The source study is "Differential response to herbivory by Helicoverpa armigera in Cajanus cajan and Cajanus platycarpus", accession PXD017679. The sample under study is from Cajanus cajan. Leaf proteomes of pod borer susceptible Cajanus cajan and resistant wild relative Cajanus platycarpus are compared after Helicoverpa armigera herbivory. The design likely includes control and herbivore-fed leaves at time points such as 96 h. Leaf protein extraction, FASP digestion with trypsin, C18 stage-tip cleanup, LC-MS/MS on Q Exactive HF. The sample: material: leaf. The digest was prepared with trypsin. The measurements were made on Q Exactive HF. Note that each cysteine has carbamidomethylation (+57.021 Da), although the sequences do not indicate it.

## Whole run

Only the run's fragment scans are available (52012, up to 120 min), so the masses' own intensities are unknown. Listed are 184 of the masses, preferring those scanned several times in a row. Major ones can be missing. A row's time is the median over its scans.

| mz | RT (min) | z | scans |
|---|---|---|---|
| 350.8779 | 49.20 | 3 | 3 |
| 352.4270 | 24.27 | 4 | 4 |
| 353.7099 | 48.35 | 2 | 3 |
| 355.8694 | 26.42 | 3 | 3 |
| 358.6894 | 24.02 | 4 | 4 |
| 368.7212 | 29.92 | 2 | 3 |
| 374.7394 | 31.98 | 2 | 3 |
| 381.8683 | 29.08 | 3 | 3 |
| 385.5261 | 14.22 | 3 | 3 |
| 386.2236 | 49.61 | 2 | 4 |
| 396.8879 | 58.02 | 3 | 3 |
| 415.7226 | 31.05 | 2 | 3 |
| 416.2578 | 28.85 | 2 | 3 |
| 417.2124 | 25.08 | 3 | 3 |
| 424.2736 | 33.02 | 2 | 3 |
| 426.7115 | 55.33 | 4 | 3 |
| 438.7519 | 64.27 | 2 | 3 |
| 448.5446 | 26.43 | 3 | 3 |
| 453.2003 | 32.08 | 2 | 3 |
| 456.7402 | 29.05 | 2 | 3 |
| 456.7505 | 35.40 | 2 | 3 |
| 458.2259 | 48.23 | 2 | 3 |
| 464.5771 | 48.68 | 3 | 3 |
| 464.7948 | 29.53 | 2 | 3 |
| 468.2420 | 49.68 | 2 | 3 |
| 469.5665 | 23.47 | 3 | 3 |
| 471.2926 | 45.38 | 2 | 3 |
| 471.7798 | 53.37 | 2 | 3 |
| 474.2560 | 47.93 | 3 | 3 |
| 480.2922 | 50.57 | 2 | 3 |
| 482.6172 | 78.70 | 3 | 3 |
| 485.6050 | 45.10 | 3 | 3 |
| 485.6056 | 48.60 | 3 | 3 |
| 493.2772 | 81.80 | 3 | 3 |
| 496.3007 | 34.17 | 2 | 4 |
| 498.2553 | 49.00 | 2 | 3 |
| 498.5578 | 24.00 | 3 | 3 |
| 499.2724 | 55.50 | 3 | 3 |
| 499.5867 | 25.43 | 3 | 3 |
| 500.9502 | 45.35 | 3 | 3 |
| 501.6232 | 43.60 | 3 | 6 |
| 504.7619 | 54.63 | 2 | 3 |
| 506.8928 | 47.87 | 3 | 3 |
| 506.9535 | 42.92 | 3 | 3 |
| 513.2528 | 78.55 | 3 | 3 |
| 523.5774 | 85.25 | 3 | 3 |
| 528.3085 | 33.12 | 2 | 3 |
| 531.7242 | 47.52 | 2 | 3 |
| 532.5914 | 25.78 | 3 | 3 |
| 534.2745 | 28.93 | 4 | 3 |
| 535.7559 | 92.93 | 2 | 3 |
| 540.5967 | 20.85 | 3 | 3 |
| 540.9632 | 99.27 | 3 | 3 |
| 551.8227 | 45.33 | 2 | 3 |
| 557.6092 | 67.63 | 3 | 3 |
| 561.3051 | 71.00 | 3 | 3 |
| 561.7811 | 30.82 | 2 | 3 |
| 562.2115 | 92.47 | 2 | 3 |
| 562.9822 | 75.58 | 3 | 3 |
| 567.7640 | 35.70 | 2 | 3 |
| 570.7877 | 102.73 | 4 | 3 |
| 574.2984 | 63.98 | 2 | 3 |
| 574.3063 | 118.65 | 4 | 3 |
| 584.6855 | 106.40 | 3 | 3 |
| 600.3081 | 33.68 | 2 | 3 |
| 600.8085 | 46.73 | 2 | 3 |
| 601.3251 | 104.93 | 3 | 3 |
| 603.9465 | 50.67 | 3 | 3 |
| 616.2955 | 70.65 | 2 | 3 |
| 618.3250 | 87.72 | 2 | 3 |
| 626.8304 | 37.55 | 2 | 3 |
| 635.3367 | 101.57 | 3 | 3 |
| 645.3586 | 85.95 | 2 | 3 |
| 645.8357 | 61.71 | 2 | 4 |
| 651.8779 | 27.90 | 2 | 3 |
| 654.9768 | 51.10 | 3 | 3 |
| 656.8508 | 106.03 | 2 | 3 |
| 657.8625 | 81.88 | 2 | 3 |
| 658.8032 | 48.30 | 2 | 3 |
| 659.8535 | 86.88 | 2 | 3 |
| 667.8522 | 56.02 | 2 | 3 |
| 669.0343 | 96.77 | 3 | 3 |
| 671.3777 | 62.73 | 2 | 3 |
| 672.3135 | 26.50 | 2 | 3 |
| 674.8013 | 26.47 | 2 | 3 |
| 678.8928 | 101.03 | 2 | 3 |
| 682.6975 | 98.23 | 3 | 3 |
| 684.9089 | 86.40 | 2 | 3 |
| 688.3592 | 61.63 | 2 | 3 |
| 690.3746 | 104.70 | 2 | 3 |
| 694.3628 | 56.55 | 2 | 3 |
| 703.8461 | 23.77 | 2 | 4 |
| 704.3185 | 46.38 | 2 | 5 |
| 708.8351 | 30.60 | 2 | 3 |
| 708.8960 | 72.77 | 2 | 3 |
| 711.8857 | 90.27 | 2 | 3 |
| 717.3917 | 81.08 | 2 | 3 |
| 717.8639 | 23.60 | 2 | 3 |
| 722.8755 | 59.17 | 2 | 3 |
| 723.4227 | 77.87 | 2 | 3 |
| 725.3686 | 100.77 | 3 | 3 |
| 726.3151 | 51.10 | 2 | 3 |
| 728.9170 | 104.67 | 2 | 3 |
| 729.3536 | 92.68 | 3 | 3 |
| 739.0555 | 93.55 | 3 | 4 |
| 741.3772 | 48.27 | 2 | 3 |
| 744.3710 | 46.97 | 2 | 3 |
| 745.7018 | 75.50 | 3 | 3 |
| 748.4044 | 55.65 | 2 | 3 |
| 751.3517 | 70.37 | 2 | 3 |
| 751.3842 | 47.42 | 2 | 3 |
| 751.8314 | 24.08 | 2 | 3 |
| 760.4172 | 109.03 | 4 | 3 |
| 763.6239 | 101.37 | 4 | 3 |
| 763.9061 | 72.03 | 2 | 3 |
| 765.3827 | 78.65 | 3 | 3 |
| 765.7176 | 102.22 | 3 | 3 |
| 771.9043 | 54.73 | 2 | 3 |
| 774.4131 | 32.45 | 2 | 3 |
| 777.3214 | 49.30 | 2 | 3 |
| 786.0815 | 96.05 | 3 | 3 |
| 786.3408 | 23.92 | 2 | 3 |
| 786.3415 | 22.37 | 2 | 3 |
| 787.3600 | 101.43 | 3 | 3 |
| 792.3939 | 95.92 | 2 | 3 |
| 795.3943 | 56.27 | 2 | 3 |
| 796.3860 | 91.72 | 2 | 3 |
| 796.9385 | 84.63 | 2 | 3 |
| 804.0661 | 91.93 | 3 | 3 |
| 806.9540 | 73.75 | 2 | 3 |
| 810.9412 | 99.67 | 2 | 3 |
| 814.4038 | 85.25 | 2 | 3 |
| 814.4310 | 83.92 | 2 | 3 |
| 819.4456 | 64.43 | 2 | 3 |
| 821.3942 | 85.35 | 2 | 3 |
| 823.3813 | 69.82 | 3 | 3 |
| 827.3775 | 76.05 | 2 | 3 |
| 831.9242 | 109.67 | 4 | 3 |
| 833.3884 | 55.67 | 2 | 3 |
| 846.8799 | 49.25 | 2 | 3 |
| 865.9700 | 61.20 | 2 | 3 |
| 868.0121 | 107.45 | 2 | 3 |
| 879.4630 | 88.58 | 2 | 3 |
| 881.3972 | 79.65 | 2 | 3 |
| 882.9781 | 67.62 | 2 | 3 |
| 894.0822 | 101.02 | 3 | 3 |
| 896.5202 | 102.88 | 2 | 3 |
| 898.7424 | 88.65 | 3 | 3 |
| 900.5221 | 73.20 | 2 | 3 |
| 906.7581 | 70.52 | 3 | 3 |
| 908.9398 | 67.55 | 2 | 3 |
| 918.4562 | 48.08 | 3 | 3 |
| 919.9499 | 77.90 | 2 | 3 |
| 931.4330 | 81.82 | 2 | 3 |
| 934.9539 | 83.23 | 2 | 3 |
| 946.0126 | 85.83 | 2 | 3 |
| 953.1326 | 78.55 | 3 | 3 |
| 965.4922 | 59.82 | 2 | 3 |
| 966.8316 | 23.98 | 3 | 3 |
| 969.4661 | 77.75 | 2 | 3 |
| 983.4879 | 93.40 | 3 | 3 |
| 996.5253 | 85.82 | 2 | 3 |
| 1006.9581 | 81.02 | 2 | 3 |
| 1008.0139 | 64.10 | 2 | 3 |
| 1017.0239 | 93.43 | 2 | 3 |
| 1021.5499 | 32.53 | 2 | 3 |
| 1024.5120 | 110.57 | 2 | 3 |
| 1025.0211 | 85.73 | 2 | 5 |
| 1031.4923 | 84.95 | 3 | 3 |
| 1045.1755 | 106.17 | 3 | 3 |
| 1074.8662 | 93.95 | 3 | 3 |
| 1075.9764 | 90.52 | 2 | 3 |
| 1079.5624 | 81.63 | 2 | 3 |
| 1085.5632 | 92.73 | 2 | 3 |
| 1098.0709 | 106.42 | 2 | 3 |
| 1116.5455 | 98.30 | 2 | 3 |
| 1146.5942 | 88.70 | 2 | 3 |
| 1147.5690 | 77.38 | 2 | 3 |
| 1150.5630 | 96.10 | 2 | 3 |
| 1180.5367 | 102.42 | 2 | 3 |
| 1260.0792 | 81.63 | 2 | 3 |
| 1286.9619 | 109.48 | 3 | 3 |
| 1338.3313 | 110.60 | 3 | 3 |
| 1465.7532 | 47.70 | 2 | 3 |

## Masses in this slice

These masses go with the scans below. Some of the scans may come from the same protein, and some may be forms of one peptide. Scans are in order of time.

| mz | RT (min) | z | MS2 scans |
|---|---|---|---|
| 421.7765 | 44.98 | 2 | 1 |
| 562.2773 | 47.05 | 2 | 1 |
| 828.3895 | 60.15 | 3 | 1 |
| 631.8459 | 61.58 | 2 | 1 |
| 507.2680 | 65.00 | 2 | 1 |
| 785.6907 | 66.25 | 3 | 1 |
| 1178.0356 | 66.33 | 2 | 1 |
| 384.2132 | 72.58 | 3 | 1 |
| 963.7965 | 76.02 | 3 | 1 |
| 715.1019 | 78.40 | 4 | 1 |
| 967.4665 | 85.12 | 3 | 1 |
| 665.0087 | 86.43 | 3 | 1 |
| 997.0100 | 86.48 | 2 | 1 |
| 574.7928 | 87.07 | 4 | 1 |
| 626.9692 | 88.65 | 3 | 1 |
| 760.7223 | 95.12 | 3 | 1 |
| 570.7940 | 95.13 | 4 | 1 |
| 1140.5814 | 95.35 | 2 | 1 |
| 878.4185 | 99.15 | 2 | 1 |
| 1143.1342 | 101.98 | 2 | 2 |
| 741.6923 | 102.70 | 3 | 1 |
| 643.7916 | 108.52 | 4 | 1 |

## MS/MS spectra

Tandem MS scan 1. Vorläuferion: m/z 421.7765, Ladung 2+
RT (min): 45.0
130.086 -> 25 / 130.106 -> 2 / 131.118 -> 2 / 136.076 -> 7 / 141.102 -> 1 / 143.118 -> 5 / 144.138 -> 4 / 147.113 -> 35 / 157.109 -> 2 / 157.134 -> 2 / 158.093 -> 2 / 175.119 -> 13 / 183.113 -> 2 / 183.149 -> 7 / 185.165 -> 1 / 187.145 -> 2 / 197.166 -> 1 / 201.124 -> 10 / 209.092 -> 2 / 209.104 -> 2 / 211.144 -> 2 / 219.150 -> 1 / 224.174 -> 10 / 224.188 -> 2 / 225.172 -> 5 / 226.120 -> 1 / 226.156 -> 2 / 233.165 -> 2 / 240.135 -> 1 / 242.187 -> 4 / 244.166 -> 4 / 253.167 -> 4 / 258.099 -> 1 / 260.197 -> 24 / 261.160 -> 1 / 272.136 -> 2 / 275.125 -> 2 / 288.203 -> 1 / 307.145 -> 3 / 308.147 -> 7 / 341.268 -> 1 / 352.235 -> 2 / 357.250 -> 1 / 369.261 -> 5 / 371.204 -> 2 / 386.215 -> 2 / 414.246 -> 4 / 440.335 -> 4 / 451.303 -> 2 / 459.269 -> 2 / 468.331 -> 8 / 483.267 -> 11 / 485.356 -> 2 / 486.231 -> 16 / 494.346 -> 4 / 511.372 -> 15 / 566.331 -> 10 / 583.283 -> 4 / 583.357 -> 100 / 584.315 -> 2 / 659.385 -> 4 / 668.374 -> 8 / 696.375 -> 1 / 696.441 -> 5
Ion assignments: 147.11 [y1 +K], 260.20 [y2 +L], 369.26 [b3 +RLV], 468.33 [b4 +V], 583.36 [b5 +D], 696.44 [b6 +L], 130.09 [y1-NH3], 242.19 [y2-H2O], 253.17 [b2-NH3], 352.24 [b3-NH3], 451.30 [b4-NH3], 226.16 [b4-NH3++], 566.33 [b5-NH3], 341.27 [a3], 440.34 [a4]
Interpretation: RLVVDLK
Confidence in the match: 0.40
Source protein: phosphoenolpyruvate carboxylase (KK1_014855, A0A151SX88), if the peptide is right

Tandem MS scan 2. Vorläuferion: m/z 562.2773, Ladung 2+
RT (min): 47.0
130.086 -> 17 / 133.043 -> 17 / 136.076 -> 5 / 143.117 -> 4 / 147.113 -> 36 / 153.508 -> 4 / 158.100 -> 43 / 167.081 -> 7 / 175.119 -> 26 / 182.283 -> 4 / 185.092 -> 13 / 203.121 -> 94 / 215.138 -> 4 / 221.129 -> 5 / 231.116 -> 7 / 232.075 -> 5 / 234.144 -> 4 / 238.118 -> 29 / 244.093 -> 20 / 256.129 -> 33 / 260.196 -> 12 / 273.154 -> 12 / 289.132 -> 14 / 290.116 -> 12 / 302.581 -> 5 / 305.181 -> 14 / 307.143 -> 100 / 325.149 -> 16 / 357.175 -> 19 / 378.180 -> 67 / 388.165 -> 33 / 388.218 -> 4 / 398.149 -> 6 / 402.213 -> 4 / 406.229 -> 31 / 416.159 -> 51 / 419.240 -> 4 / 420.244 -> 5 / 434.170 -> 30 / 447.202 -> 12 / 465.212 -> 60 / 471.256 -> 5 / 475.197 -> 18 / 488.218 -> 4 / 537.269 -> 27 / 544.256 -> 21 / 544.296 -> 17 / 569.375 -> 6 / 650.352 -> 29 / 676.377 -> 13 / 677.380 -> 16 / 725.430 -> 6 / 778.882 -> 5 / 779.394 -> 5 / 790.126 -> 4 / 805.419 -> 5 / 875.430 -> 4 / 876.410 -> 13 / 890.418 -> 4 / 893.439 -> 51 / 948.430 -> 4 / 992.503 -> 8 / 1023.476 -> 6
Ion assignments: 147.11 [y1 +K], 305.18 [y3 +GT], 406.23 [y4 +T], 537.27 [y5 +M], 650.35 [y6 +L], 779.39 [y7 +E], 893.44 [y8 +N], 992.50 [y9 +V], 231.12 [b2 +MV], 130.09 [y1-NH3], 388.22 [y4-H2O], 875.43 [y8-H2O], 203.12 [a2], 290.12 [int MTG], 357.18 [int NEL], 488.22 [int NELM]
Interpretation: MVNELMTGTK
Confidence in the match: 0.99
Source protein: Cytokinin-O-glucosyltransferase 2 (KK1_031031, A0A151RXR4)

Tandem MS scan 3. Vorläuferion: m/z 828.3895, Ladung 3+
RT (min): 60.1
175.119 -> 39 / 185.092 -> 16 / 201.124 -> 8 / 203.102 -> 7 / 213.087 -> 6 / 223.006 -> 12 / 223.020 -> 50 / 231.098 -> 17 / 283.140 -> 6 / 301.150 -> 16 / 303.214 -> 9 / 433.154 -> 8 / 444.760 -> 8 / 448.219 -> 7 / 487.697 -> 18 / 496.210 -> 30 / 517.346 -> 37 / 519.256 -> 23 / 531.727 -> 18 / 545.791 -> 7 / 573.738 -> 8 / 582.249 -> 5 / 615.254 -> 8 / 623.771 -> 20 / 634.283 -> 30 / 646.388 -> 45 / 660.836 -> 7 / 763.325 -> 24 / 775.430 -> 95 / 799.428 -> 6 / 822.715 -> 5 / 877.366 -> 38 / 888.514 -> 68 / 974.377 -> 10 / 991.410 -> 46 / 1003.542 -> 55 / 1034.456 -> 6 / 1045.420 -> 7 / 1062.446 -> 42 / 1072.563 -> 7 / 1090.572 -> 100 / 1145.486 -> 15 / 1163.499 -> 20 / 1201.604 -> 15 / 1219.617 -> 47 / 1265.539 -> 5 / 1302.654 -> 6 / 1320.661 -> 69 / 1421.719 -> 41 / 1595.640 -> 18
Ion assignments: 175.12 [y1 +R], 303.21 [y2 +K], 517.35 [y4 +TL], 646.39 [y5 +E], 775.43 [y6 +E], 888.51 [y7 +I], 444.76 [y7++], 1003.54 [y8 +D], 1090.57 [y9 +S], 545.79 [y9++], 1219.62 [y10 +E], 1320.66 [y11 +T], 660.84 [y11++], 1421.72 [y12 +T], 301.15 [b3 +KGD], 448.22 [b4 +F], 519.26 [b5 +A], 634.28 [b6 +D], 763.33 [b7 +E], 877.37 [b8 +N], 991.41 [b9 +N], 496.21 [b9++], 1062.45 [b10 +A], 531.73 [b10++], 1163.50 [b11 +T], 582.25 [b11++], 1595.64 [b15], 1072.56 [y9-H2O], 1201.60 [y10-H2O], 1302.65 [y11-H2O], 283.14 [b3-H2O], 974.38 [b9-NH3], 487.70 [b9-NH3++], 1045.42 [b10-NH3], 1145.49 [b11-H2O], 573.74 [b11-NH3++], 623.77 [b12-H2O++], 1034.46 [a10], 822.72 [precursor-NH3+++], 185.09 [int TT-H2O], 203.10 [int TT], 213.09 [int TE-H2O], 231.10 [int TE], 433.15 [int TESD]
Interpretation: KGDFADENNATTESDIEETLKR
Confidence in the match: 0.99
Source protein: phosphoenolpyruvate carboxylase (KK1_014855, A0A151SX88)

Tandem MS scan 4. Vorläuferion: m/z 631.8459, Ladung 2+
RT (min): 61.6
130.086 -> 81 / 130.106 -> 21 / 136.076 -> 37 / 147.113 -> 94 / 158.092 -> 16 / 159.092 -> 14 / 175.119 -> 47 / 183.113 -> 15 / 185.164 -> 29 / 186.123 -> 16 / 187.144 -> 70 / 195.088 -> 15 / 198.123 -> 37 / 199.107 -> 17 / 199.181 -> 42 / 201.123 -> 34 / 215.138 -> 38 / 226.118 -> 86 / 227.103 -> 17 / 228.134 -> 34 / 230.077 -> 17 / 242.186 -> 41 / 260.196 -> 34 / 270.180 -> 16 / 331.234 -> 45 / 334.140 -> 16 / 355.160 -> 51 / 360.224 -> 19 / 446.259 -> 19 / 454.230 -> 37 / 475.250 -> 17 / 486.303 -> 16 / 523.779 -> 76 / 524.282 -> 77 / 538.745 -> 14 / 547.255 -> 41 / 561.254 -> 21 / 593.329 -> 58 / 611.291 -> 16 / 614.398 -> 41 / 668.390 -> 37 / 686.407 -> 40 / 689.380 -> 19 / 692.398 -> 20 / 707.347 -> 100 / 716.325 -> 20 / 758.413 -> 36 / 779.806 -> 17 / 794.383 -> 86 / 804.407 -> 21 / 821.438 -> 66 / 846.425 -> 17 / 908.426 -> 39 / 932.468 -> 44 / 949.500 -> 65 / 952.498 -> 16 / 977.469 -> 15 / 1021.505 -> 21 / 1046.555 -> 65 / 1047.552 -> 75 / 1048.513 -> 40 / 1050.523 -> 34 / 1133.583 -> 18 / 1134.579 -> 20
Ion assignments: 147.11 [y1 +K], 260.20 [y2 +L], 331.23 [y3 +A], 446.26 [y4 +D], 593.33 [y5 +F], 692.40 [y6 +V], 821.44 [y7 +E], 949.50 [y8 +Q], 475.25 [y8++], 1046.56 [y9 +P], 523.78 [y9++], 1133.58 [y10 +S], 130.09 [y1-NH3], 242.19 [y2-H2O], 804.41 [y7-NH3], 932.47 [y8-NH3], 198.12 [b2-H2O], 199.11 [b2-NH3], 334.14 [int FDA], 355.16 [int PQE], 454.23 [int PQEV], 716.33 [int PQEVFD], 524.28 [y9++ M+1], 1047.55 [y9 M+1], 1134.58 [y10 M+1]
Interpretation: KSPQEVFDALK isolated at M+1
Confidence in the match: 0.99
Source protein: phosphoenolpyruvate carboxylase (KK1_014855, A0A151SX88)

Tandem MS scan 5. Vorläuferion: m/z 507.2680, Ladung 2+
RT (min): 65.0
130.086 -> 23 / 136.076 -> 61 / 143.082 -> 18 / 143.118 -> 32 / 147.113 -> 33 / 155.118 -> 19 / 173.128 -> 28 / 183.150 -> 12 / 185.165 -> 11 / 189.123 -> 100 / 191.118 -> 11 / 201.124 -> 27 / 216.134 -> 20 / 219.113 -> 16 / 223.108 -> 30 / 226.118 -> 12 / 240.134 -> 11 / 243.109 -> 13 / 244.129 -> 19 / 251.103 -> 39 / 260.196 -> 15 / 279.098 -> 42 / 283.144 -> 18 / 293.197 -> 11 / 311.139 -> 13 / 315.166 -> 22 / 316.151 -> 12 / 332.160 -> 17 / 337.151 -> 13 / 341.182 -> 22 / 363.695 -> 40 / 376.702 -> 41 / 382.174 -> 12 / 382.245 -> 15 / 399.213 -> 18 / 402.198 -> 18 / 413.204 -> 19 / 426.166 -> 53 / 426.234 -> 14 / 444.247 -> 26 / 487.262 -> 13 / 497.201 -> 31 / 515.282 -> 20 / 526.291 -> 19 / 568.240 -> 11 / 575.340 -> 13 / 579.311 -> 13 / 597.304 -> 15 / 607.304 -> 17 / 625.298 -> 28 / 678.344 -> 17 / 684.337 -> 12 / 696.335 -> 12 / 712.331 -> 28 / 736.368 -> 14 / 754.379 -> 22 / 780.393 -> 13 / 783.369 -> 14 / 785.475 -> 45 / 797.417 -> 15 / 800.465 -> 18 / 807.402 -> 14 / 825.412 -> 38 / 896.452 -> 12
Ion assignments: 189.12 [y2 +AV], 201.12 [b2 +LS], 444.25 [b4 +KD], 607.30 [b5 +Y], 754.38 [b6 +F], 825.41 [b7 +A], 896.45 [b8 +A], 426.23 [b4-H2O], 736.37 [b6-H2O], 807.40 [b7-H2O], 173.13 [a2], 579.31 [a5], 797.42 [a7], 382.17 [int YFA], 426.17 [int DYF], 497.20 [int DYFA], 136.08 [imm. Y]
Interpretation: LSKDYFAAV
Confidence in the match: 0.99
Source protein: thioredoxin-dependent peroxiredoxin (KK1_006499, A0A151U3D7)

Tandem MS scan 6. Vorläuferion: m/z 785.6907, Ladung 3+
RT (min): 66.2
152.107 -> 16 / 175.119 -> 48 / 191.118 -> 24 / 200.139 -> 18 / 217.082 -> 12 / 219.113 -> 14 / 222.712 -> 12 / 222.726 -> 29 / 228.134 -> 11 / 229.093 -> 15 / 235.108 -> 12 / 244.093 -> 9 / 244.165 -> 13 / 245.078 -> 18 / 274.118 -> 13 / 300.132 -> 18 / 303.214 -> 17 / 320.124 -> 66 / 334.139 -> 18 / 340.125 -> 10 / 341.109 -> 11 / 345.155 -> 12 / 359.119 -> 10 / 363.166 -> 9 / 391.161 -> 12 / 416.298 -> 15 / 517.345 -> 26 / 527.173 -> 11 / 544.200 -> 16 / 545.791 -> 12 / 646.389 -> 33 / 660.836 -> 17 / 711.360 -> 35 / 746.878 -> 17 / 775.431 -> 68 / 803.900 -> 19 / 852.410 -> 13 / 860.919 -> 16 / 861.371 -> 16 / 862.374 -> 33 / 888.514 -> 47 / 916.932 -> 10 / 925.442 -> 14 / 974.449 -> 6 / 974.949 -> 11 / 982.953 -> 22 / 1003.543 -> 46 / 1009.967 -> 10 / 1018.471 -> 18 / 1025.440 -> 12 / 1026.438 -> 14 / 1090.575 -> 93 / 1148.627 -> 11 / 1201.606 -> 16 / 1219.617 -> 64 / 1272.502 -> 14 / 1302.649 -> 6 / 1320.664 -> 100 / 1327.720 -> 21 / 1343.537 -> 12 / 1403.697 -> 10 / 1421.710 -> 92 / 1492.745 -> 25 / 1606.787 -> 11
Compared with scan 3, the neutral mass is about 128.10 Da lighter. The peaks in common include scan 3's y7, y8, y9, y9++, y10, y11, y11++ and y12. Shifted by that mass: that scan's b4 to 320.12 (b3 here), b5 to 391.16 (b4 here).
Ion assignments: 175.12 [y1 +R], 303.21 [y2 +K], 416.30 [y3 +L], 517.35 [y4 +T], 646.39 [y5 +E], 775.43 [y6 +E], 888.51 [y7 +I], 1003.54 [y8 +D], 1090.58 [y9 +S], 545.79 [y9++], 1219.62 [y10 +E], 1320.66 [y11 +T], 660.84 [y11++], 1421.71 [y12 +T], 711.36 [y12++], 1492.75 [y13 +A], 746.88 [y13++], 1606.79 [y14 +N], 803.90 [y14++], 860.92 [y15++ +N], 925.44 [y16++ +E], 982.95 [y17++ +D], 1018.47 [y18++ +A], 320.12 [b3 +GDF], 391.16 [b4 +A], 200.14 [y3-NH3++], 1201.61 [y10-H2O], 1302.65 [y11-H2O], 1403.70 [y12-H2O], 852.41 [y15-NH3++], 916.93 [y16-NH3++], 974.45 [y17-NH3++], 1009.97 [y18-NH3++], 363.17 [a4], 191.12 [int FA-CO], 217.08 [int ES], 219.11 [int FA], 229.09 [int NN], 244.09 [int EN], 245.08 [int DE], 300.13 [int NNA], 334.14 [int DFA], 341.11 [int DEN-H2O], 359.12 [int DEN], 974.95 [y17-NH3++ M+1]
Interpretation: GDFADENNATTESDIEETLKR
Confidence in the match: 0.99
Source protein: phosphoenolpyruvate carboxylase (KK1_014855, A0A151SX88)

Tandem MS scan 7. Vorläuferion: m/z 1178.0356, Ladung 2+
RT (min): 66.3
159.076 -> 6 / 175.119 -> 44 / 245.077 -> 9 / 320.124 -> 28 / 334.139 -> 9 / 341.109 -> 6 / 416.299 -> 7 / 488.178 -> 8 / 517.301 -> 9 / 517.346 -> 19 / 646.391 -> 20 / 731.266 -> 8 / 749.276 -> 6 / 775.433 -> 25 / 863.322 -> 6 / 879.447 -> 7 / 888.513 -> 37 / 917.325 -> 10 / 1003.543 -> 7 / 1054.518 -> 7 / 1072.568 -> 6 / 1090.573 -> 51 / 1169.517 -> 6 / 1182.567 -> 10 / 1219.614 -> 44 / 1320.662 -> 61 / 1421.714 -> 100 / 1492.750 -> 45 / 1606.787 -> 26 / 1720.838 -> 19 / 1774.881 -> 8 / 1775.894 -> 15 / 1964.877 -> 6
Same neutral mass as scan 6, in a different charge state and at about the same time. Shared peaks include scan 6's y7, y8, y9, y10, y11, y12, y13 and y14.
Ion assignments: 175.12 [y1 +R], 416.30 [y3 +LK], 517.35 [y4 +T], 646.39 [y5 +E], 775.43 [y6 +E], 888.51 [y7 +I], 1003.54 [y8 +D], 1090.57 [y9 +S], 1219.61 [y10 +E], 1320.66 [y11 +T], 1421.71 [y12 +T], 1492.75 [y13 +A], 1606.79 [y14 +N], 1720.84 [y15 +N], 320.12 [b3 +GDF], 749.28 [b7], 863.32 [b8 +N], 1072.57 [y9-H2O], 488.18 [b5-H2O], 731.27 [b7-H2O], 917.33 [b9-NH3], 1169.52 [precursor-NH3++], 245.08 [int DE], 334.14 [int DFA]
Interpretation: GDFADENNATTESDIEETLKR
Confidence in the match: 0.99
Source protein: phosphoenolpyruvate carboxylase (KK1_014855, A0A151SX88)

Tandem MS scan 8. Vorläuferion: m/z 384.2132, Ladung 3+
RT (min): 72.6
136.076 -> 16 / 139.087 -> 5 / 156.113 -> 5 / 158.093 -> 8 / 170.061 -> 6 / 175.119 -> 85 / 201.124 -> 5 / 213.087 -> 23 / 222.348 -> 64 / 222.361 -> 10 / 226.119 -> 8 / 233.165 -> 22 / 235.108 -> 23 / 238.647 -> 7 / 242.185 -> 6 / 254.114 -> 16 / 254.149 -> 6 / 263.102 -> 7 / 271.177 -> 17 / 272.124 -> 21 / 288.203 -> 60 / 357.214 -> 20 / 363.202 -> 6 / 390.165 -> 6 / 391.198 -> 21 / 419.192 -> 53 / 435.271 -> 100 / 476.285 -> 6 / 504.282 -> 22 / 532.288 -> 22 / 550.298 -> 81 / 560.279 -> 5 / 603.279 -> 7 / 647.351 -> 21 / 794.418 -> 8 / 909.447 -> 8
Ion assignments: 175.12 [y1 +R], 288.20 [y2 +I], 435.27 [y3 +F], 550.30 [y4 +D], 647.35 [y5 +P], 794.42 [y6 +F], 909.45 [y7 +D], 242.19 [b2 +LK], 357.21 [b3 +D], 504.28 [b4 +F], 158.09 [y1-NH3], 271.18 [y2-NH3], 532.29 [y4-H2O], 476.29 [a4], 213.09 [int PD], 235.11 [int DF-CO], 263.10 [int DF], 391.20 [int KDF]
Interpretation: LKDFPDFIR
Confidence in the match: 0.99
Source protein: Cytokinin-O-glucosyltransferase 2 (KK1_031031, A0A151RXR4)

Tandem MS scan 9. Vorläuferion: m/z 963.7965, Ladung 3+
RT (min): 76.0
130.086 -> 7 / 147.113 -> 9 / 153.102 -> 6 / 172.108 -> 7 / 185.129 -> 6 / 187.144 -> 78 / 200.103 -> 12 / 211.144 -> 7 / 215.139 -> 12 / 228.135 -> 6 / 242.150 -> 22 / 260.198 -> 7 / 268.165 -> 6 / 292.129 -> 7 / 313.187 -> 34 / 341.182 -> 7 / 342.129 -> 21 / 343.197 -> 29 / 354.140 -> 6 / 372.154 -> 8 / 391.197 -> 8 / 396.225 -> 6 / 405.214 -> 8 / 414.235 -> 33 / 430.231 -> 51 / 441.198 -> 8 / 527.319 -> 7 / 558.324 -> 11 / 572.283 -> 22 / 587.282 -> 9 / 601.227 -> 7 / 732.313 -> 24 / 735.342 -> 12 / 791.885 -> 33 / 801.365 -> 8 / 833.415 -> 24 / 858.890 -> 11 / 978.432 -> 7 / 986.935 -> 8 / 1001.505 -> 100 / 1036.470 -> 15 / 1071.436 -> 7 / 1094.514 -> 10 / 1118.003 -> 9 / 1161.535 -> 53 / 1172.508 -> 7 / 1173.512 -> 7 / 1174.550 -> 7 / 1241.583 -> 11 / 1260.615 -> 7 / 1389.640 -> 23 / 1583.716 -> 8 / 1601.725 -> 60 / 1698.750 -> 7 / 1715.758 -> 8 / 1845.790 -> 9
Ion assignments: 147.11 [y1 +K], 430.23 [y4 +PGE], 558.32 [y5 +K], 833.42 [y7 +GW[Dioxidation]], 1001.51 [y9 +PA], 1161.54 [y10 +C], 1260.62 [y11 +V], 1389.64 [y12 +E], 1601.73 [y14 +PD], 801.37 [y14++], 1715.76 [y15 +N], 986.94 [y17++ +QE], 1036.47 [y18++ +V], 1118.00 [y19++ +Y], 215.14 [b2 +TL], 343.20 [b3 +Q], 414.24 [b4 +A], 527.32 [b5 +L], 130.09 [y1-NH3], 1583.72 [y14-H2O], 1698.75 [y15-NH3], 978.43 [y17-NH3++], 1173.51 [y20-NH3++], 396.23 [b4-H2O], 187.14 [a2], 172.11 [int QA-CO], 185.13 [int AL], 200.10 [int QA], 228.14 [int VQ], 242.15 [int LQ], 292.13 [int QY], 313.19 [int LQA], 342.13 [int PDE], 354.14 [int QEN-H2O], 372.15 [int QEN], 391.20 [int QYV], 405.21 [int LQY], 441.20 [int PDEV], 572.28 [int PAGW[Dioxidation]K], 601.23 [int PDEVC]
Interpretation: TLQALQYVQENPDEVCPAGW[Dioxidation]KPGEK
Confidence in the match: 0.90
Source protein: thioredoxin-dependent peroxiredoxin (KK1_006499, A0A151U3D7)

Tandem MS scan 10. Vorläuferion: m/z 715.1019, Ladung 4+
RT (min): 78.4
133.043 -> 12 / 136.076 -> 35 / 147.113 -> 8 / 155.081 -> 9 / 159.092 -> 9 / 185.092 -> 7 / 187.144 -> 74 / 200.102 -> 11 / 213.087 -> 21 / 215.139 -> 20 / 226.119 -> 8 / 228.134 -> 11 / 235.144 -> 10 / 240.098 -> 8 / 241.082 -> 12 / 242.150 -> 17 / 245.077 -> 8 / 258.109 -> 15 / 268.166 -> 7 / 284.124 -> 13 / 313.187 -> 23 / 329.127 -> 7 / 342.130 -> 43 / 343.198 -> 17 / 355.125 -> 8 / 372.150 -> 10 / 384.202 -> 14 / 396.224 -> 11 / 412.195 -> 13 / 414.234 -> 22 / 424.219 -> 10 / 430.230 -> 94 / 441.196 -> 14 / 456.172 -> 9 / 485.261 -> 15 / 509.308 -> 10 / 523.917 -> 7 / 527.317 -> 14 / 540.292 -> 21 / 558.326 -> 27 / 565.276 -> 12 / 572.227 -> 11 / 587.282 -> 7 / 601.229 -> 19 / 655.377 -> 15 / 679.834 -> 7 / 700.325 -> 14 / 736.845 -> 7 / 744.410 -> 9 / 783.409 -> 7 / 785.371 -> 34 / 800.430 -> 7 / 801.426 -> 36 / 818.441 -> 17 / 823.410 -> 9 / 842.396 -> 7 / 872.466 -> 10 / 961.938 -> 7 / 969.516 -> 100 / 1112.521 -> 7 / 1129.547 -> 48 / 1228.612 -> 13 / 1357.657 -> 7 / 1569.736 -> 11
Against scan 9, the neutral mass is about 31.99 Da lighter. Recurring here: scan 9's b2, b3, b4, b5, y1, y4 and y5. Shifted by that mass: scan 9's y7 to 801.43, y9 to 969.52, y10 to 1129.55, y11 to 1228.61, y12 to 1357.66.
Ion assignments: 147.11 [y1 +K], 430.23 [y4 +PGE], 558.33 [y5 +K], 744.41 [y6 +W], 801.43 [y7 +G], 872.47 [y8 +A], 969.52 [y9 +P], 485.26 [y9++], 1129.55 [y10 +C], 565.28 [y10++], 1228.61 [y11 +V], 1357.66 [y12 +E], 736.85 [y13++ +D], 1569.74 [y14 +P], 785.37 [y14++], 523.92 [y14+++], 842.40 [y15++ +N], 215.14 [b2 +TL], 343.20 [b3 +Q], 414.23 [b4 +A], 527.32 [b5 +L], 655.38 [b6 +Q], 818.44 [b7 +Y], 783.41 [y7-H2O], 1112.52 [y10-NH3], 961.94 [y17-H2O++], 396.22 [b4-H2O], 509.31 [b5-H2O], 800.43 [b7-H2O], 187.14 [a2], 155.08 [int PG], 185.09 [int PD-CO], 200.10 [int QA], 213.09 [int PD], 226.12 [int PAG], 228.13 [int VQ], 240.10 [int QE-H2O], 242.15 [int LQ], 245.08 [int DE], 258.11 [int QE], 284.12 [int PGE], 313.19 [int LQA], 329.13 [int CPA], 342.13 [int PDE], 372.15 [int QEN], 412.20 [int PAGW], 441.20 [int PDEV], 456.17 [int ENPD], 540.29 [int PAGWK], 601.23 [int PDEVC], 133.04 [imm. C(cam)], 136.08 [imm. Y], 159.09 [imm. W]
Interpretation: TLQALQYVQENPDEVCPAGWKPGEK
Confidence in the match: 0.99
Source protein: thioredoxin-dependent peroxiredoxin (KK1_006499, A0A151U3D7)

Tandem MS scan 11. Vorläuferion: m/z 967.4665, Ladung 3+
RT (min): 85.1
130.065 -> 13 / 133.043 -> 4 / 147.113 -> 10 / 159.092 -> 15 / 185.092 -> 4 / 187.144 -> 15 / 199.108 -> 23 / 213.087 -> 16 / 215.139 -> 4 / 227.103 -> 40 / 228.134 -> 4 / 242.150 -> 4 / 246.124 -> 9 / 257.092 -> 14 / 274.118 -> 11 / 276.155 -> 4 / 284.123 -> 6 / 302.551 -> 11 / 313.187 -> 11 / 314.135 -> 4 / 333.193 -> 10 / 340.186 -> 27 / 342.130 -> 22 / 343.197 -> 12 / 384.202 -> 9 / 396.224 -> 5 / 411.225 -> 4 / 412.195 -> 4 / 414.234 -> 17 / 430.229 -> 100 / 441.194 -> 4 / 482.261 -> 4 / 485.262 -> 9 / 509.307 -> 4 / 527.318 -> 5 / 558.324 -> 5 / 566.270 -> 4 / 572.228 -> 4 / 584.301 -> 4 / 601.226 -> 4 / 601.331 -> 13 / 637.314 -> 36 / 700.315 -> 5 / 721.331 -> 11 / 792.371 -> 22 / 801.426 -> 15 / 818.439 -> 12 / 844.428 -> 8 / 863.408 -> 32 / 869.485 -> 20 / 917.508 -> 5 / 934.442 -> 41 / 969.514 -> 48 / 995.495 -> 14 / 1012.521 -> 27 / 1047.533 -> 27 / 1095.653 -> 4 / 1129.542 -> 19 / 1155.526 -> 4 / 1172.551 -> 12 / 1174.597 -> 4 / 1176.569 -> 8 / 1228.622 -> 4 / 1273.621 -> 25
Ion assignments: nothing assigned
Interpretation: unknown

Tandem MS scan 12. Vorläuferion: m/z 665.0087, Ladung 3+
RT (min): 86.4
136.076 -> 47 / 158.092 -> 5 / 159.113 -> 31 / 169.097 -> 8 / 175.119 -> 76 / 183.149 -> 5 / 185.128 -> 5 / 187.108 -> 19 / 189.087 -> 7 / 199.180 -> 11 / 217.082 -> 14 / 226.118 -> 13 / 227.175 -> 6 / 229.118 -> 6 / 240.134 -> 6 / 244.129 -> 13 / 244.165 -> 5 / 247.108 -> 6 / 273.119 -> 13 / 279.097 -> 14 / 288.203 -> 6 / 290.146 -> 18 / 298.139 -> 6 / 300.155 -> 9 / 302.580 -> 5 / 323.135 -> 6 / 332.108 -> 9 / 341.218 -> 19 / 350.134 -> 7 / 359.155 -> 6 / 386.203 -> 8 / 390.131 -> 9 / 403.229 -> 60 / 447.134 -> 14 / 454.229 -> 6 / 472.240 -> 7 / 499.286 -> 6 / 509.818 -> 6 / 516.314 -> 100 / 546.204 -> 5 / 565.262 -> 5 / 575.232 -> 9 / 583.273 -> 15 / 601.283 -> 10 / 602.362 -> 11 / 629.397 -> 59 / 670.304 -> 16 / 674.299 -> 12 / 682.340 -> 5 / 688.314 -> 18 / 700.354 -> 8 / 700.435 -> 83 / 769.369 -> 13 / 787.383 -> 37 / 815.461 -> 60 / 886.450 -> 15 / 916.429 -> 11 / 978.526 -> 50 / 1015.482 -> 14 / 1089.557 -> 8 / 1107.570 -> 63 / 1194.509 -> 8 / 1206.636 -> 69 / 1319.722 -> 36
Ion assignments: 175.12 [y1 +R], 290.15 [y2 +D], 403.23 [y3 +L], 516.31 [y4 +L], 629.40 [y5 +L], 700.44 [y6 +A], 815.46 [y7 +D], 978.53 [y8 +Y], 1107.57 [y9 +E], 1206.64 [y10 +V], 1319.72 [y11 +L], 187.11 [b2 +VS], 546.20 [b5 +EDD], 674.30 [b6 +K], 787.38 [b7 +L], 886.45 [b8 +V], 158.09 [y1-NH3], 273.12 [y2-NH3], 386.20 [y3-NH3], 499.29 [y4-NH3], 1089.56 [y9-H2O], 169.10 [b2-H2O], 298.14 [b3-H2O], 769.37 [b7-H2O], 159.11 [a2], 185.13 [int AL], 189.09 [int SE-CO], 199.18 [int LL-CO], 217.08 [int SE], 227.18 [int LL], 229.12 [int VE], 244.13 [int DK], 279.10 [int YD], 300.16 [int DAL], 332.11 [int SED], 350.13 [int YDA], 359.16 [int DDK], 447.13 [int SEDD], 472.24 [int DDKL], 136.08 [imm. Y]
Interpretation: VSEDDKLVEYDALLLDR
Confidence in the match: 0.99
Source protein: phosphoenolpyruvate carboxylase (KK1_014855, A0A151SX88)

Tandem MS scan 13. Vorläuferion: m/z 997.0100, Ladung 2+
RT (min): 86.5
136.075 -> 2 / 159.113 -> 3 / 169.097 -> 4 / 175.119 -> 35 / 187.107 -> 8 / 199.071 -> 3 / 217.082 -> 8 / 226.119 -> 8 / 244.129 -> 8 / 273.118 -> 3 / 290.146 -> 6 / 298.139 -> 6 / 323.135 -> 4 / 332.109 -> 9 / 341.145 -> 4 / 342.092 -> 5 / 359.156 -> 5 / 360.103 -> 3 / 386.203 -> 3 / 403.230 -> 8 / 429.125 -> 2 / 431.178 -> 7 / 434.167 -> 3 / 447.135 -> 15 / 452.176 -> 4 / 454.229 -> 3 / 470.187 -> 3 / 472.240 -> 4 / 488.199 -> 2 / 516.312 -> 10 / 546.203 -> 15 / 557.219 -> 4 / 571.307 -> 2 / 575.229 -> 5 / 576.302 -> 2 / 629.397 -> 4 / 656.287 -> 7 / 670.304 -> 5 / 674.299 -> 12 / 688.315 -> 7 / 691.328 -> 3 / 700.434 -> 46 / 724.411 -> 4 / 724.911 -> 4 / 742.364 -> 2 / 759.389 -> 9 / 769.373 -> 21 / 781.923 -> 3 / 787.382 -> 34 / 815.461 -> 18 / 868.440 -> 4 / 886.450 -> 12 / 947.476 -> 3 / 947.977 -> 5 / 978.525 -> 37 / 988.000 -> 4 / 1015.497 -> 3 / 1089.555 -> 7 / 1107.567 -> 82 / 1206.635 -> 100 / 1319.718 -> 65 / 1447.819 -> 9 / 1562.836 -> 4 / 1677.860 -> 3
The same neutral mass as scan 12, in a different charge state and at about the same time. Shared peaks include scan 12's y4, y5, y6, y7, y8, y9, y10 and y11.
Ion assignments: 175.12 [y1 +R], 290.15 [y2 +D], 403.23 [y3 +L], 516.31 [y4 +L], 629.40 [y5 +L], 700.43 [y6 +A], 815.46 [y7 +D], 978.53 [y8 +Y], 1107.57 [y9 +E], 1206.64 [y10 +V], 1319.72 [y11 +L], 1447.82 [y12 +K], 724.41 [y12++], 1562.84 [y13 +D], 781.92 [y13++], 1677.86 [y14 +D], 947.48 [y16++ +SE], 187.11 [b2 +VS], 431.18 [b4 +ED], 546.20 [b5 +D], 674.30 [b6 +K], 787.38 [b7 +L], 886.45 [b8 +V], 1015.50 [b9 +E], 273.12 [y2-NH3], 386.20 [y3-NH3], 1089.56 [y9-H2O], 169.10 [b2-H2O], 298.14 [b3-H2O], 656.29 [b6-H2O], 769.37 [b7-H2O], 868.44 [b8-H2O], 159.11 [a2], 759.39 [a7], 988.00 [precursor-H2O++], 199.07 [int SE-H2O], 217.08 [int SE], 244.13 [int DK], 332.11 [int SED], 342.09 [int EDD-H2O], 359.16 [int DDK], 360.10 [int EDD], 447.14 [int SEDD], 472.24 [int DDKL], 488.20 [int EDDK], 136.08 [imm. Y], 724.91 [y12++ M+1], 947.98 [y16++ M+1]
Interpretation: VSEDDKLVEYDALLLDR
Confidence in the match: 0.99
Source protein: phosphoenolpyruvate carboxylase (KK1_014855, A0A151SX88)

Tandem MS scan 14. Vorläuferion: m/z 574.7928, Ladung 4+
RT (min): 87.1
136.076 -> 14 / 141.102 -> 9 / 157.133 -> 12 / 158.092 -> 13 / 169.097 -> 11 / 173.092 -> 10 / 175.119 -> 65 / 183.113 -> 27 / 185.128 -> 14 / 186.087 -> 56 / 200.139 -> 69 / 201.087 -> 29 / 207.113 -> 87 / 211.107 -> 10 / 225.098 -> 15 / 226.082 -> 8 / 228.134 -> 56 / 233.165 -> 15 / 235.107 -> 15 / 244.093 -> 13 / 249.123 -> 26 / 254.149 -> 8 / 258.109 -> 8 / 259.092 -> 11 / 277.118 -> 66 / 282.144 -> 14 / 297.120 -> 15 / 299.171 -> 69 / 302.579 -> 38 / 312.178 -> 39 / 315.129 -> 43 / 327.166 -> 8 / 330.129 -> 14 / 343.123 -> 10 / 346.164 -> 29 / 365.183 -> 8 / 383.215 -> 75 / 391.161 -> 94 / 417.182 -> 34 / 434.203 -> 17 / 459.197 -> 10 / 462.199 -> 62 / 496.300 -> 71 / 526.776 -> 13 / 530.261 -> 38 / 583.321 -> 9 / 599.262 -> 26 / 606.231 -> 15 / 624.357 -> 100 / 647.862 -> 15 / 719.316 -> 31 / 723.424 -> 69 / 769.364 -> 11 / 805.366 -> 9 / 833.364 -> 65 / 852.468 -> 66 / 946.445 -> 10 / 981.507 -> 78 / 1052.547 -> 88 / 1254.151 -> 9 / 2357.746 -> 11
Ion assignments: 175.12 [y1 +R], 312.18 [y2 +H], 383.22 [y3 +A], 496.30 [y4 +I], 624.36 [y5 +Q], 723.42 [y6 +V], 852.47 [y7 +E], 981.51 [y8 +E], 1052.55 [y9 +A], 526.78 [y9++], 583.32 [y10++ +L], 235.11 [b2 +SF], 459.20 [b4 +SH], 606.23 [b5 +M[Oxidation]], 719.32 [b6 +L], 833.36 [b7 +N], 417.18 [b7++], 946.45 [b8 +L], 158.09 [y1-NH3], 769.36 [b7-CH4SO], 207.11 [a2], 805.37 [a7], 157.13 [int LA-CO], 173.09 [int AE-CO], 185.13 [int LA], 186.09 [int AN], 200.14 [int LN-CO], 201.09 [int AE], 225.10 [int SH], 228.13 [int LN], 259.09 [int EE], 299.17 [int NLA], 330.13 [int AEE]
Interpretation: SFSHM[Oxidation]LNLANLAEEVQIAHR
Confidence in the match: 0.99
Source protein: phosphoenolpyruvate carboxylase (KK1_014855, A0A151SX88)

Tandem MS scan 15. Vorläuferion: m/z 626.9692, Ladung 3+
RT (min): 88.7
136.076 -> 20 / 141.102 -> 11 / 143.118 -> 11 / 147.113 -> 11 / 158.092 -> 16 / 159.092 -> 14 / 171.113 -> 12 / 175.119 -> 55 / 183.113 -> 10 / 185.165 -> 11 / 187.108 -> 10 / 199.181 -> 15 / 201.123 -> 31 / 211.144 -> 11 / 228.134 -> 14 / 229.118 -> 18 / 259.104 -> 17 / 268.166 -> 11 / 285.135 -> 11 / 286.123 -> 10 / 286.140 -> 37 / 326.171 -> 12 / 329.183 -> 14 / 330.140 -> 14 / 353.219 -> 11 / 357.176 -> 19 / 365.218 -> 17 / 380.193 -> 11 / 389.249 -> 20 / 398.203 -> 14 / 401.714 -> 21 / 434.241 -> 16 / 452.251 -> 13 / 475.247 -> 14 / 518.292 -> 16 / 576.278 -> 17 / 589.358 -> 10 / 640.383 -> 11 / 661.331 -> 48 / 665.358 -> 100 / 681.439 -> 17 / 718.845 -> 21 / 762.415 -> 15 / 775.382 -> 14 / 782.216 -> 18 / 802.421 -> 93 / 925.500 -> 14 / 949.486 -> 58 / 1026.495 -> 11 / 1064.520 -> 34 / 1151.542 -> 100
Ion assignments: 175.12 [y1 +R], 389.25 [y3 +TI], 518.29 [y4 +E], 665.36 [y5 +F], 802.42 [y6 +H], 401.71 [y6++], 949.49 [y7 +F], 475.25 [y7++], 1064.52 [y8 +D], 1151.54 [y9 +S], 576.28 [y9++], 661.33 [y11++ +GL], 718.85 [y12++ +D], 775.38 [y13++ +L], 259.10 [b3 +GSN], 330.14 [b4 +A], 158.09 [y1-NH3], 143.12 [int GL-CO], 171.11 [int GL], 183.11 [int LS-H2O], 201.12 [int LS], 229.12 [int LD], 285.14 [int FH], 286.14 [int LDG], 357.18 [int ALDG]
Interpretation: GSNALDGLSDFHFETIR
Confidence in the match: 0.99
Source protein: Cytokinin-O-glucosyltransferase 2 (KK1_031031, A0A151RXR4)

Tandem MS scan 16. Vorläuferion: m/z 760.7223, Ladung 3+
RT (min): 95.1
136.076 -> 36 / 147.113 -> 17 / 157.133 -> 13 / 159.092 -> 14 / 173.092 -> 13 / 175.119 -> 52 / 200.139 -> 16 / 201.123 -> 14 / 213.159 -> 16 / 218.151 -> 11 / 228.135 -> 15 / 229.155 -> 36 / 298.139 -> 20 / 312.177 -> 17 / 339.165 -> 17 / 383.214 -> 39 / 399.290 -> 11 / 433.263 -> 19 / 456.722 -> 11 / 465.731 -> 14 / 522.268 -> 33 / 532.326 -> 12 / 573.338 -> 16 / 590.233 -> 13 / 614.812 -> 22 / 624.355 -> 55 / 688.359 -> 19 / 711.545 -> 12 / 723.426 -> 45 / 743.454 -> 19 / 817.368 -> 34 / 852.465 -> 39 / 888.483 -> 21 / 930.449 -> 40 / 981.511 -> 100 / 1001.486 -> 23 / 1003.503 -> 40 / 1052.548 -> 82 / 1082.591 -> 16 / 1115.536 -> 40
Against scan 14, the neutral mass is about 16.00 Da lighter. Recurring here: that scan's y1, y2, y3, y5, y6, y7, y8 and y9. Shifted by that mass: scan 14's b5 to 590.23, b7 to 817.37, b8 to 930.45.
Ion assignments: 175.12 [y1 +R], 312.18 [y2 +H], 383.21 [y3 +A], 624.36 [y5 +QI], 723.43 [y6 +V], 852.47 [y7 +E], 981.51 [y8 +E], 1052.55 [y9 +A], 590.23 [b5], 817.37 [b7 +LN], 930.45 [b8 +L], 465.73 [b8++], 1001.49 [b9 +A], 1115.54 [b10 +N], 614.81 [b11++ +L], 456.72 [b8-H2O++], 200.14 [int LN-CO], 228.14 [int LN]
Interpretation: SFSHMLNLANLAEEVQIAHR
Confidence in the match: 0.99
Source protein: phosphoenolpyruvate carboxylase (KK1_014855, A0A151SX88)

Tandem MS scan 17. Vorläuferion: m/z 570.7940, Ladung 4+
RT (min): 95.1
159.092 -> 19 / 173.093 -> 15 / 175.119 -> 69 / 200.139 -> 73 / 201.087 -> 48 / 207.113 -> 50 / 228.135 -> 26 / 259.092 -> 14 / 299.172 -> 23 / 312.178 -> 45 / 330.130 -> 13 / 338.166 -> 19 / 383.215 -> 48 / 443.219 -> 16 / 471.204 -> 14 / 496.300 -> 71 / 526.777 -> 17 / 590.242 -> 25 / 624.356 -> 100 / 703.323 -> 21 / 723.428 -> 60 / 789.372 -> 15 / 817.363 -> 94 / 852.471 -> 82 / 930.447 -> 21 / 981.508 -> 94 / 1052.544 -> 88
The same neutral mass as scan 16, at another charge and at about the same time. Shared peaks include scan 16's y1, y2, y3, y5, y6, y7, y8 and y9.
Ion assignments: 175.12 [y1 +R], 312.18 [y2 +H], 383.22 [y3 +A], 496.30 [y4 +I], 624.36 [y5 +Q], 723.43 [y6 +V], 852.47 [y7 +E], 981.51 [y8 +E], 1052.54 [y9 +A], 526.78 [y9++], 590.24 [b5], 703.32 [b6 +L], 817.36 [b7 +N], 930.45 [b8 +L], 207.11 [a2], 789.37 [a7], 173.09 [int AE-CO], 200.14 [int LN-CO], 201.09 [int AE], 228.14 [int LN], 259.09 [int EE], 299.17 [int NLA], 330.13 [int AEE]
Interpretation: SFSHMLNLANLAEEVQIAHR
Confidence in the match: 0.99
Source protein: phosphoenolpyruvate carboxylase (KK1_014855, A0A151SX88)

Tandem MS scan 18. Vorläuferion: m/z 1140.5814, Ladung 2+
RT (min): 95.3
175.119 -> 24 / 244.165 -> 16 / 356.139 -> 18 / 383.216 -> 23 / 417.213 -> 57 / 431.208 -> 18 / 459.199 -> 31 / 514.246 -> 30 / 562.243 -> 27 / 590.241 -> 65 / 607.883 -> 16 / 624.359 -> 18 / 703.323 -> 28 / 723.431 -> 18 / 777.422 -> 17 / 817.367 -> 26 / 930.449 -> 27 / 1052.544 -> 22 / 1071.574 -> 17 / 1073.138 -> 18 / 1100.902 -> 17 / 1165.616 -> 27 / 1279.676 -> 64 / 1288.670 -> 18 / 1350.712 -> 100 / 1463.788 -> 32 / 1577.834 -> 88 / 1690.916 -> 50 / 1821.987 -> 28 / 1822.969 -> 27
The same neutral mass as scan 17, in a different charge state and at about the same time. Shared peaks include that scan's b6, b7, b8, y1, y3, y5, y6 and y9.
Ion assignments: 175.12 [y1 +R], 383.22 [y3 +AH], 624.36 [y5 +QI], 723.43 [y6 +V], 1052.54 [y9 +AEE], 1165.62 [y10 +L], 1279.68 [y11 +N], 1350.71 [y12 +A], 1463.79 [y13 +L], 1577.83 [y14 +N], 1690.92 [y15 +L], 1821.99 [y16 +M], 459.20 [b4], 590.24 [b5 +M], 703.32 [b6 +L], 817.37 [b7 +N], 930.45 [b8 +L], 562.24 [a5], 356.14 [int SHM]
Interpretation: SFSHMLNLANLAEEVQIAHR
Confidence in the match: 0.99
Source protein: phosphoenolpyruvate carboxylase (KK1_014855, A0A151SX88)

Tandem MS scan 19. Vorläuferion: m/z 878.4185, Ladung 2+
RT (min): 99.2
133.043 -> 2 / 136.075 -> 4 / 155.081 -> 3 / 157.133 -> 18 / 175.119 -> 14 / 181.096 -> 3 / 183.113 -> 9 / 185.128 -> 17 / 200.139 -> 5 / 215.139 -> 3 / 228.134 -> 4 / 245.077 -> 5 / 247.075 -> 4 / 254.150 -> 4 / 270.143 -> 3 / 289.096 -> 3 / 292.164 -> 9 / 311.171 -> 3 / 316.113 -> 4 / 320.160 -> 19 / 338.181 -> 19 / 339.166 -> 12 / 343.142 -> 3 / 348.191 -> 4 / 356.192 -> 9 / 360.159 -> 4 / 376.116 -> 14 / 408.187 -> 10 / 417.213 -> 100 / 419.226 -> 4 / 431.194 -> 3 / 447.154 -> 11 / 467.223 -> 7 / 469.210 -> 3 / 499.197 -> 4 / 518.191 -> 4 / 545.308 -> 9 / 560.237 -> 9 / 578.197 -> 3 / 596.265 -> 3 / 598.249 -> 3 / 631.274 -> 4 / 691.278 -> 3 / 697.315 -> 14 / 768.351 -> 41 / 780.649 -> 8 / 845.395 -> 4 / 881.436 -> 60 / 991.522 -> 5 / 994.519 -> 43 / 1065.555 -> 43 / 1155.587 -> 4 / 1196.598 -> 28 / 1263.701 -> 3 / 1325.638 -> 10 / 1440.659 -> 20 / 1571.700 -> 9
Ion assignments: 175.12 [y1 +R], 338.18 [y2 +Y], 467.22 [y3 +E], 596.27 [y4 +E], 697.32 [y5 +T], 768.35 [y6 +A], 881.44 [y7 +I], 994.52 [y8 +I], 1065.56 [y9 +A], 1196.60 [y10 +M], 1325.64 [y11 +Q[Deamidated]], 1440.66 [y12 +D], 1571.70 [y13 +M], 185.13 [b2 +AL], 431.19 [b4 +MD], 560.24 [b5 +Q[Deamidated]], 691.28 [b6 +M], 157.13 [a2], 245.08 [int DQ[Deamidated]], 247.08 [int MD], 360.16 [int LMD], 376.12 [int MDQ[Deamidated]], 447.15 [int DQ[Deamidated]MA], 136.08 [imm. Y]
Interpretation: ALMDQ[Deamidated]MAIIATEEYR
Confidence in the match: 0.99
Source protein: a variant or close relative of phosphoenolpyruvate carboxylase (KK1_014855, A0A151SX88)

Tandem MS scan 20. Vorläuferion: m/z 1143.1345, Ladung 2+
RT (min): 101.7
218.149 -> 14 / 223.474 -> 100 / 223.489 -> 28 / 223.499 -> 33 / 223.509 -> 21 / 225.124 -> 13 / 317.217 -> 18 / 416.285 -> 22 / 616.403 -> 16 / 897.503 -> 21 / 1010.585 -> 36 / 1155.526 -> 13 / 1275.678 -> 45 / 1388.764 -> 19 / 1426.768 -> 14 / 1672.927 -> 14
Ion assignments: 218.15 [y2 +AK], 317.22 [y3 +V], 416.29 [y4 +V], 616.40 [y6 +SI], 1275.68 [y13], 1388.76 [y14 +I], 897.50 [b8], 1010.59 [b9 +I], 1426.77 [b13]
Interpretation: KLEELGNLITSLDAGDSIVVAK
Confidence in the match: 0.90
Source protein: phosphoenolpyruvate carboxylase (KK1_014855, A0A151SX88)

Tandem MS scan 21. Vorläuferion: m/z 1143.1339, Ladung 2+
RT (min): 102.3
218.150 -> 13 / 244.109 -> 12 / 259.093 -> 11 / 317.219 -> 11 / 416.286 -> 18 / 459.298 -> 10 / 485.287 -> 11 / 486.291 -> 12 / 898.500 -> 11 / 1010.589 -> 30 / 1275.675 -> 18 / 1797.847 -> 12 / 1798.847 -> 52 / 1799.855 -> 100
Same precursor as scan 20. The peaks in common include that scan's b9, y2, y3, y4 and y13.
Ion assignments: 218.15 [y2 +AK], 317.22 [y3 +V], 416.29 [y4 +V], 1275.68 [y13], 1010.59 [b9]
Interpretation: KLEELGNLITSLDAGDSIVVAK
Confidence in the match: 0.60
Source protein: phosphoenolpyruvate carboxylase (KK1_014855, A0A151SX88), if the peptide is right

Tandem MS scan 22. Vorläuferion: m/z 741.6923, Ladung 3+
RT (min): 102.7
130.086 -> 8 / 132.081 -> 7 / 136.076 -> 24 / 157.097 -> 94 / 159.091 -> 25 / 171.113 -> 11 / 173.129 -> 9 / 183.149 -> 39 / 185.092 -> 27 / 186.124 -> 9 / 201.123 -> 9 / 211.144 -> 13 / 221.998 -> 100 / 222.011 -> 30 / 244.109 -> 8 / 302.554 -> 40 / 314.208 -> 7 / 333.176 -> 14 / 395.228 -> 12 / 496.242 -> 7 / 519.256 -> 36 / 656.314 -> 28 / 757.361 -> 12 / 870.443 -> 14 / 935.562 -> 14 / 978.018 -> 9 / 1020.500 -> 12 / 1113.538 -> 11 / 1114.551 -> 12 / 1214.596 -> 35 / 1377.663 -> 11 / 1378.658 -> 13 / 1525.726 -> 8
Ion assignments: 333.18 [y3 +GEK], 519.26 [y4 +W], 656.31 [y5 +H], 757.36 [y6 +T], 870.44 [y7 +L], 1113.54 [y9 +GW], 1214.60 [y10 +T], 1377.66 [y11 +Y], 185.09 [b2 +SP], 395.23 [b4 +PL], 130.09 [y1-NH3], 157.10 [a2], 173.13 [int LS-CO], 183.15 [int PL-CO], 201.12 [int LS], 211.14 [int PL], 244.11 [int GW], 136.08 [imm. Y], 159.09 [imm. W], 1114.55 [y9 M+1], 1378.66 [y11 M+1]
Interpretation: SPPLSSEFYTGWLTHWGEK isolated at M+1
Confidence in the match: 0.99
Source protein: beta-galactosidase (KK1_013787, A0A151SUC7)

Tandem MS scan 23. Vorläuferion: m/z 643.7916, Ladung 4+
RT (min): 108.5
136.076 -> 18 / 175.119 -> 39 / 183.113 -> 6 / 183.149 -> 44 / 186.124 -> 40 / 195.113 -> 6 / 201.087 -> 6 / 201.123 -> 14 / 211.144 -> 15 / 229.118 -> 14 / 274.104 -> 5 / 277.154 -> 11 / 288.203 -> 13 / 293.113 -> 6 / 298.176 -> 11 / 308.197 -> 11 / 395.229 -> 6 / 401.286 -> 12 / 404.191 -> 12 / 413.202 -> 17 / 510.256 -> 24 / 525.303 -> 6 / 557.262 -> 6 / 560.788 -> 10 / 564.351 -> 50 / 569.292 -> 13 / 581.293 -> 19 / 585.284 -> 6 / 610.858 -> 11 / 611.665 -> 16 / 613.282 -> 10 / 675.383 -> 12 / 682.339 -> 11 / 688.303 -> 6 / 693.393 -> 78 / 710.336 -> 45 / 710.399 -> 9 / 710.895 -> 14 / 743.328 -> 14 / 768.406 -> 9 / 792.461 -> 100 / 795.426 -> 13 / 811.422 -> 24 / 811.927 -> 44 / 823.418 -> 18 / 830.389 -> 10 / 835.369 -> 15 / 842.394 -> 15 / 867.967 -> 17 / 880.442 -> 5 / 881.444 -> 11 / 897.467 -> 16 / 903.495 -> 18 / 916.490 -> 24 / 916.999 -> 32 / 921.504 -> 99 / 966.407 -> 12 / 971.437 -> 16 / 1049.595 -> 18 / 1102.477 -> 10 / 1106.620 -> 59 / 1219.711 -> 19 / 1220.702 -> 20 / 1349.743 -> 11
Ion assignments: 175.12 [y1 +R], 557.26 [y4 +NMH], 743.33 [y6 +AD], 842.39 [y7 +V], 971.44 [y8 +E], 1102.48 [y9 +M], 688.30 [b6], 835.37 [b7 +F]
Interpretation: STDRNNFM[Oxidation]VEFLMEVADNMHR
Confidence in the match: 0.50
Close rivals: STDRNNFMVEFLM[Oxidation]EVADNMHR [0.40]
Localization is not certain.
Source protein: Cytokinin-O-glucosyltransferase 2 (KK1_031031, A0A151RXR4)

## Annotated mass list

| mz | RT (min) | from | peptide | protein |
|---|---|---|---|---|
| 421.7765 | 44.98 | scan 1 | RLVVDLK (only a guess) | phosphoenolpyruvate carboxylase (A0A151SX88), if the peptide is right |
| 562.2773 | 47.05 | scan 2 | MVNELMTGTK | Cytokinin-O-glucosyltransferase 2 (A0A151RXR4) |
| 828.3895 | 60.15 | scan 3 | KGDFADENNATTESDIEETLKR | phosphoenolpyruvate carboxylase (A0A151SX88) |
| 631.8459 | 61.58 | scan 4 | KSPQEVFDALK isolated at M+1 | phosphoenolpyruvate carboxylase (A0A151SX88) |
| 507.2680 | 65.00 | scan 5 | LSKDYFAAV | thioredoxin-dependent peroxiredoxin (A0A151U3D7) |
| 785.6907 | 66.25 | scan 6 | GDFADENNATTESDIEETLKR | phosphoenolpyruvate carboxylase (A0A151SX88) |
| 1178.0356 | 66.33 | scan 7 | GDFADENNATTESDIEETLKR | phosphoenolpyruvate carboxylase (A0A151SX88) |
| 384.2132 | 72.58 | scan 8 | LKDFPDFIR | Cytokinin-O-glucosyltransferase 2 (A0A151RXR4) |
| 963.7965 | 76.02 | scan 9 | TLQALQYVQENPDEVCPAGW[Dioxidation]KPGEK | thioredoxin-dependent peroxiredoxin (A0A151U3D7) |
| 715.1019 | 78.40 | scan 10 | TLQALQYVQENPDEVCPAGWKPGEK | thioredoxin-dependent peroxiredoxin (A0A151U3D7) |
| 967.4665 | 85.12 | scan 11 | unknown | - |
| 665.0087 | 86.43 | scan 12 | VSEDDKLVEYDALLLDR | phosphoenolpyruvate carboxylase (A0A151SX88) |
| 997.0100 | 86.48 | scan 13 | VSEDDKLVEYDALLLDR | phosphoenolpyruvate carboxylase (A0A151SX88) |
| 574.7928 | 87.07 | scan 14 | SFSHM[Oxidation]LNLANLAEEVQIAHR | phosphoenolpyruvate carboxylase (A0A151SX88) |
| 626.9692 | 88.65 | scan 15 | GSNALDGLSDFHFETIR | Cytokinin-O-glucosyltransferase 2 (A0A151RXR4) |
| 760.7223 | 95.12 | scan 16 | SFSHMLNLANLAEEVQIAHR | phosphoenolpyruvate carboxylase (A0A151SX88) |
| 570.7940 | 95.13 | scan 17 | SFSHMLNLANLAEEVQIAHR | phosphoenolpyruvate carboxylase (A0A151SX88) |
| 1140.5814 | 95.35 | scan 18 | SFSHMLNLANLAEEVQIAHR | phosphoenolpyruvate carboxylase (A0A151SX88) |
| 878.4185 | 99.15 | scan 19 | ALMDQ[Deamidated]MAIIATEEYR | a variant or close relative of phosphoenolpyruvate carboxylase (A0A151SX88) |
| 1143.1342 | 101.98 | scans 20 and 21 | KLEELGNLITSLDAGDSIVVAK | phosphoenolpyruvate carboxylase (A0A151SX88) |
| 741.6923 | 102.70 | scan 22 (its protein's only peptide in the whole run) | SPPLSSEFYTGWLTHWGEK isolated at M+1 | beta-galactosidase (A0A151SUC7) (rests on one peptide) |
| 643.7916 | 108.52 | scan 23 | STDRNNFM[Oxidation]VEFLMEVADNMHR (site uncertain) | Cytokinin-O-glucosyltransferase 2 (A0A151RXR4) |

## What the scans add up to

- Scans 2, 8, 15 and 23: 4 peptides of Cytokinin-O-glucosyltransferase 2 (KK1_031031, A0A151RXR4). These scans cover residues 56-72, 194-223 and 429-438 of its 479 residues.
- Scans 3, 4, 6, 7, 12, 13, 14, 16, 17, 18, 19 and 20: 7 peptides of phosphoenolpyruvate carboxylase (KK1_014855, A0A151SX88) or of its close relatives. Scans 1 and 21 may belong here too.
- Scans 5, 9 and 10: 2 peptides of thioredoxin-dependent peroxiredoxin (KK1_006499, A0A151U3D7). These scans cover residues 220-244 and 252-260 of its 260 residues.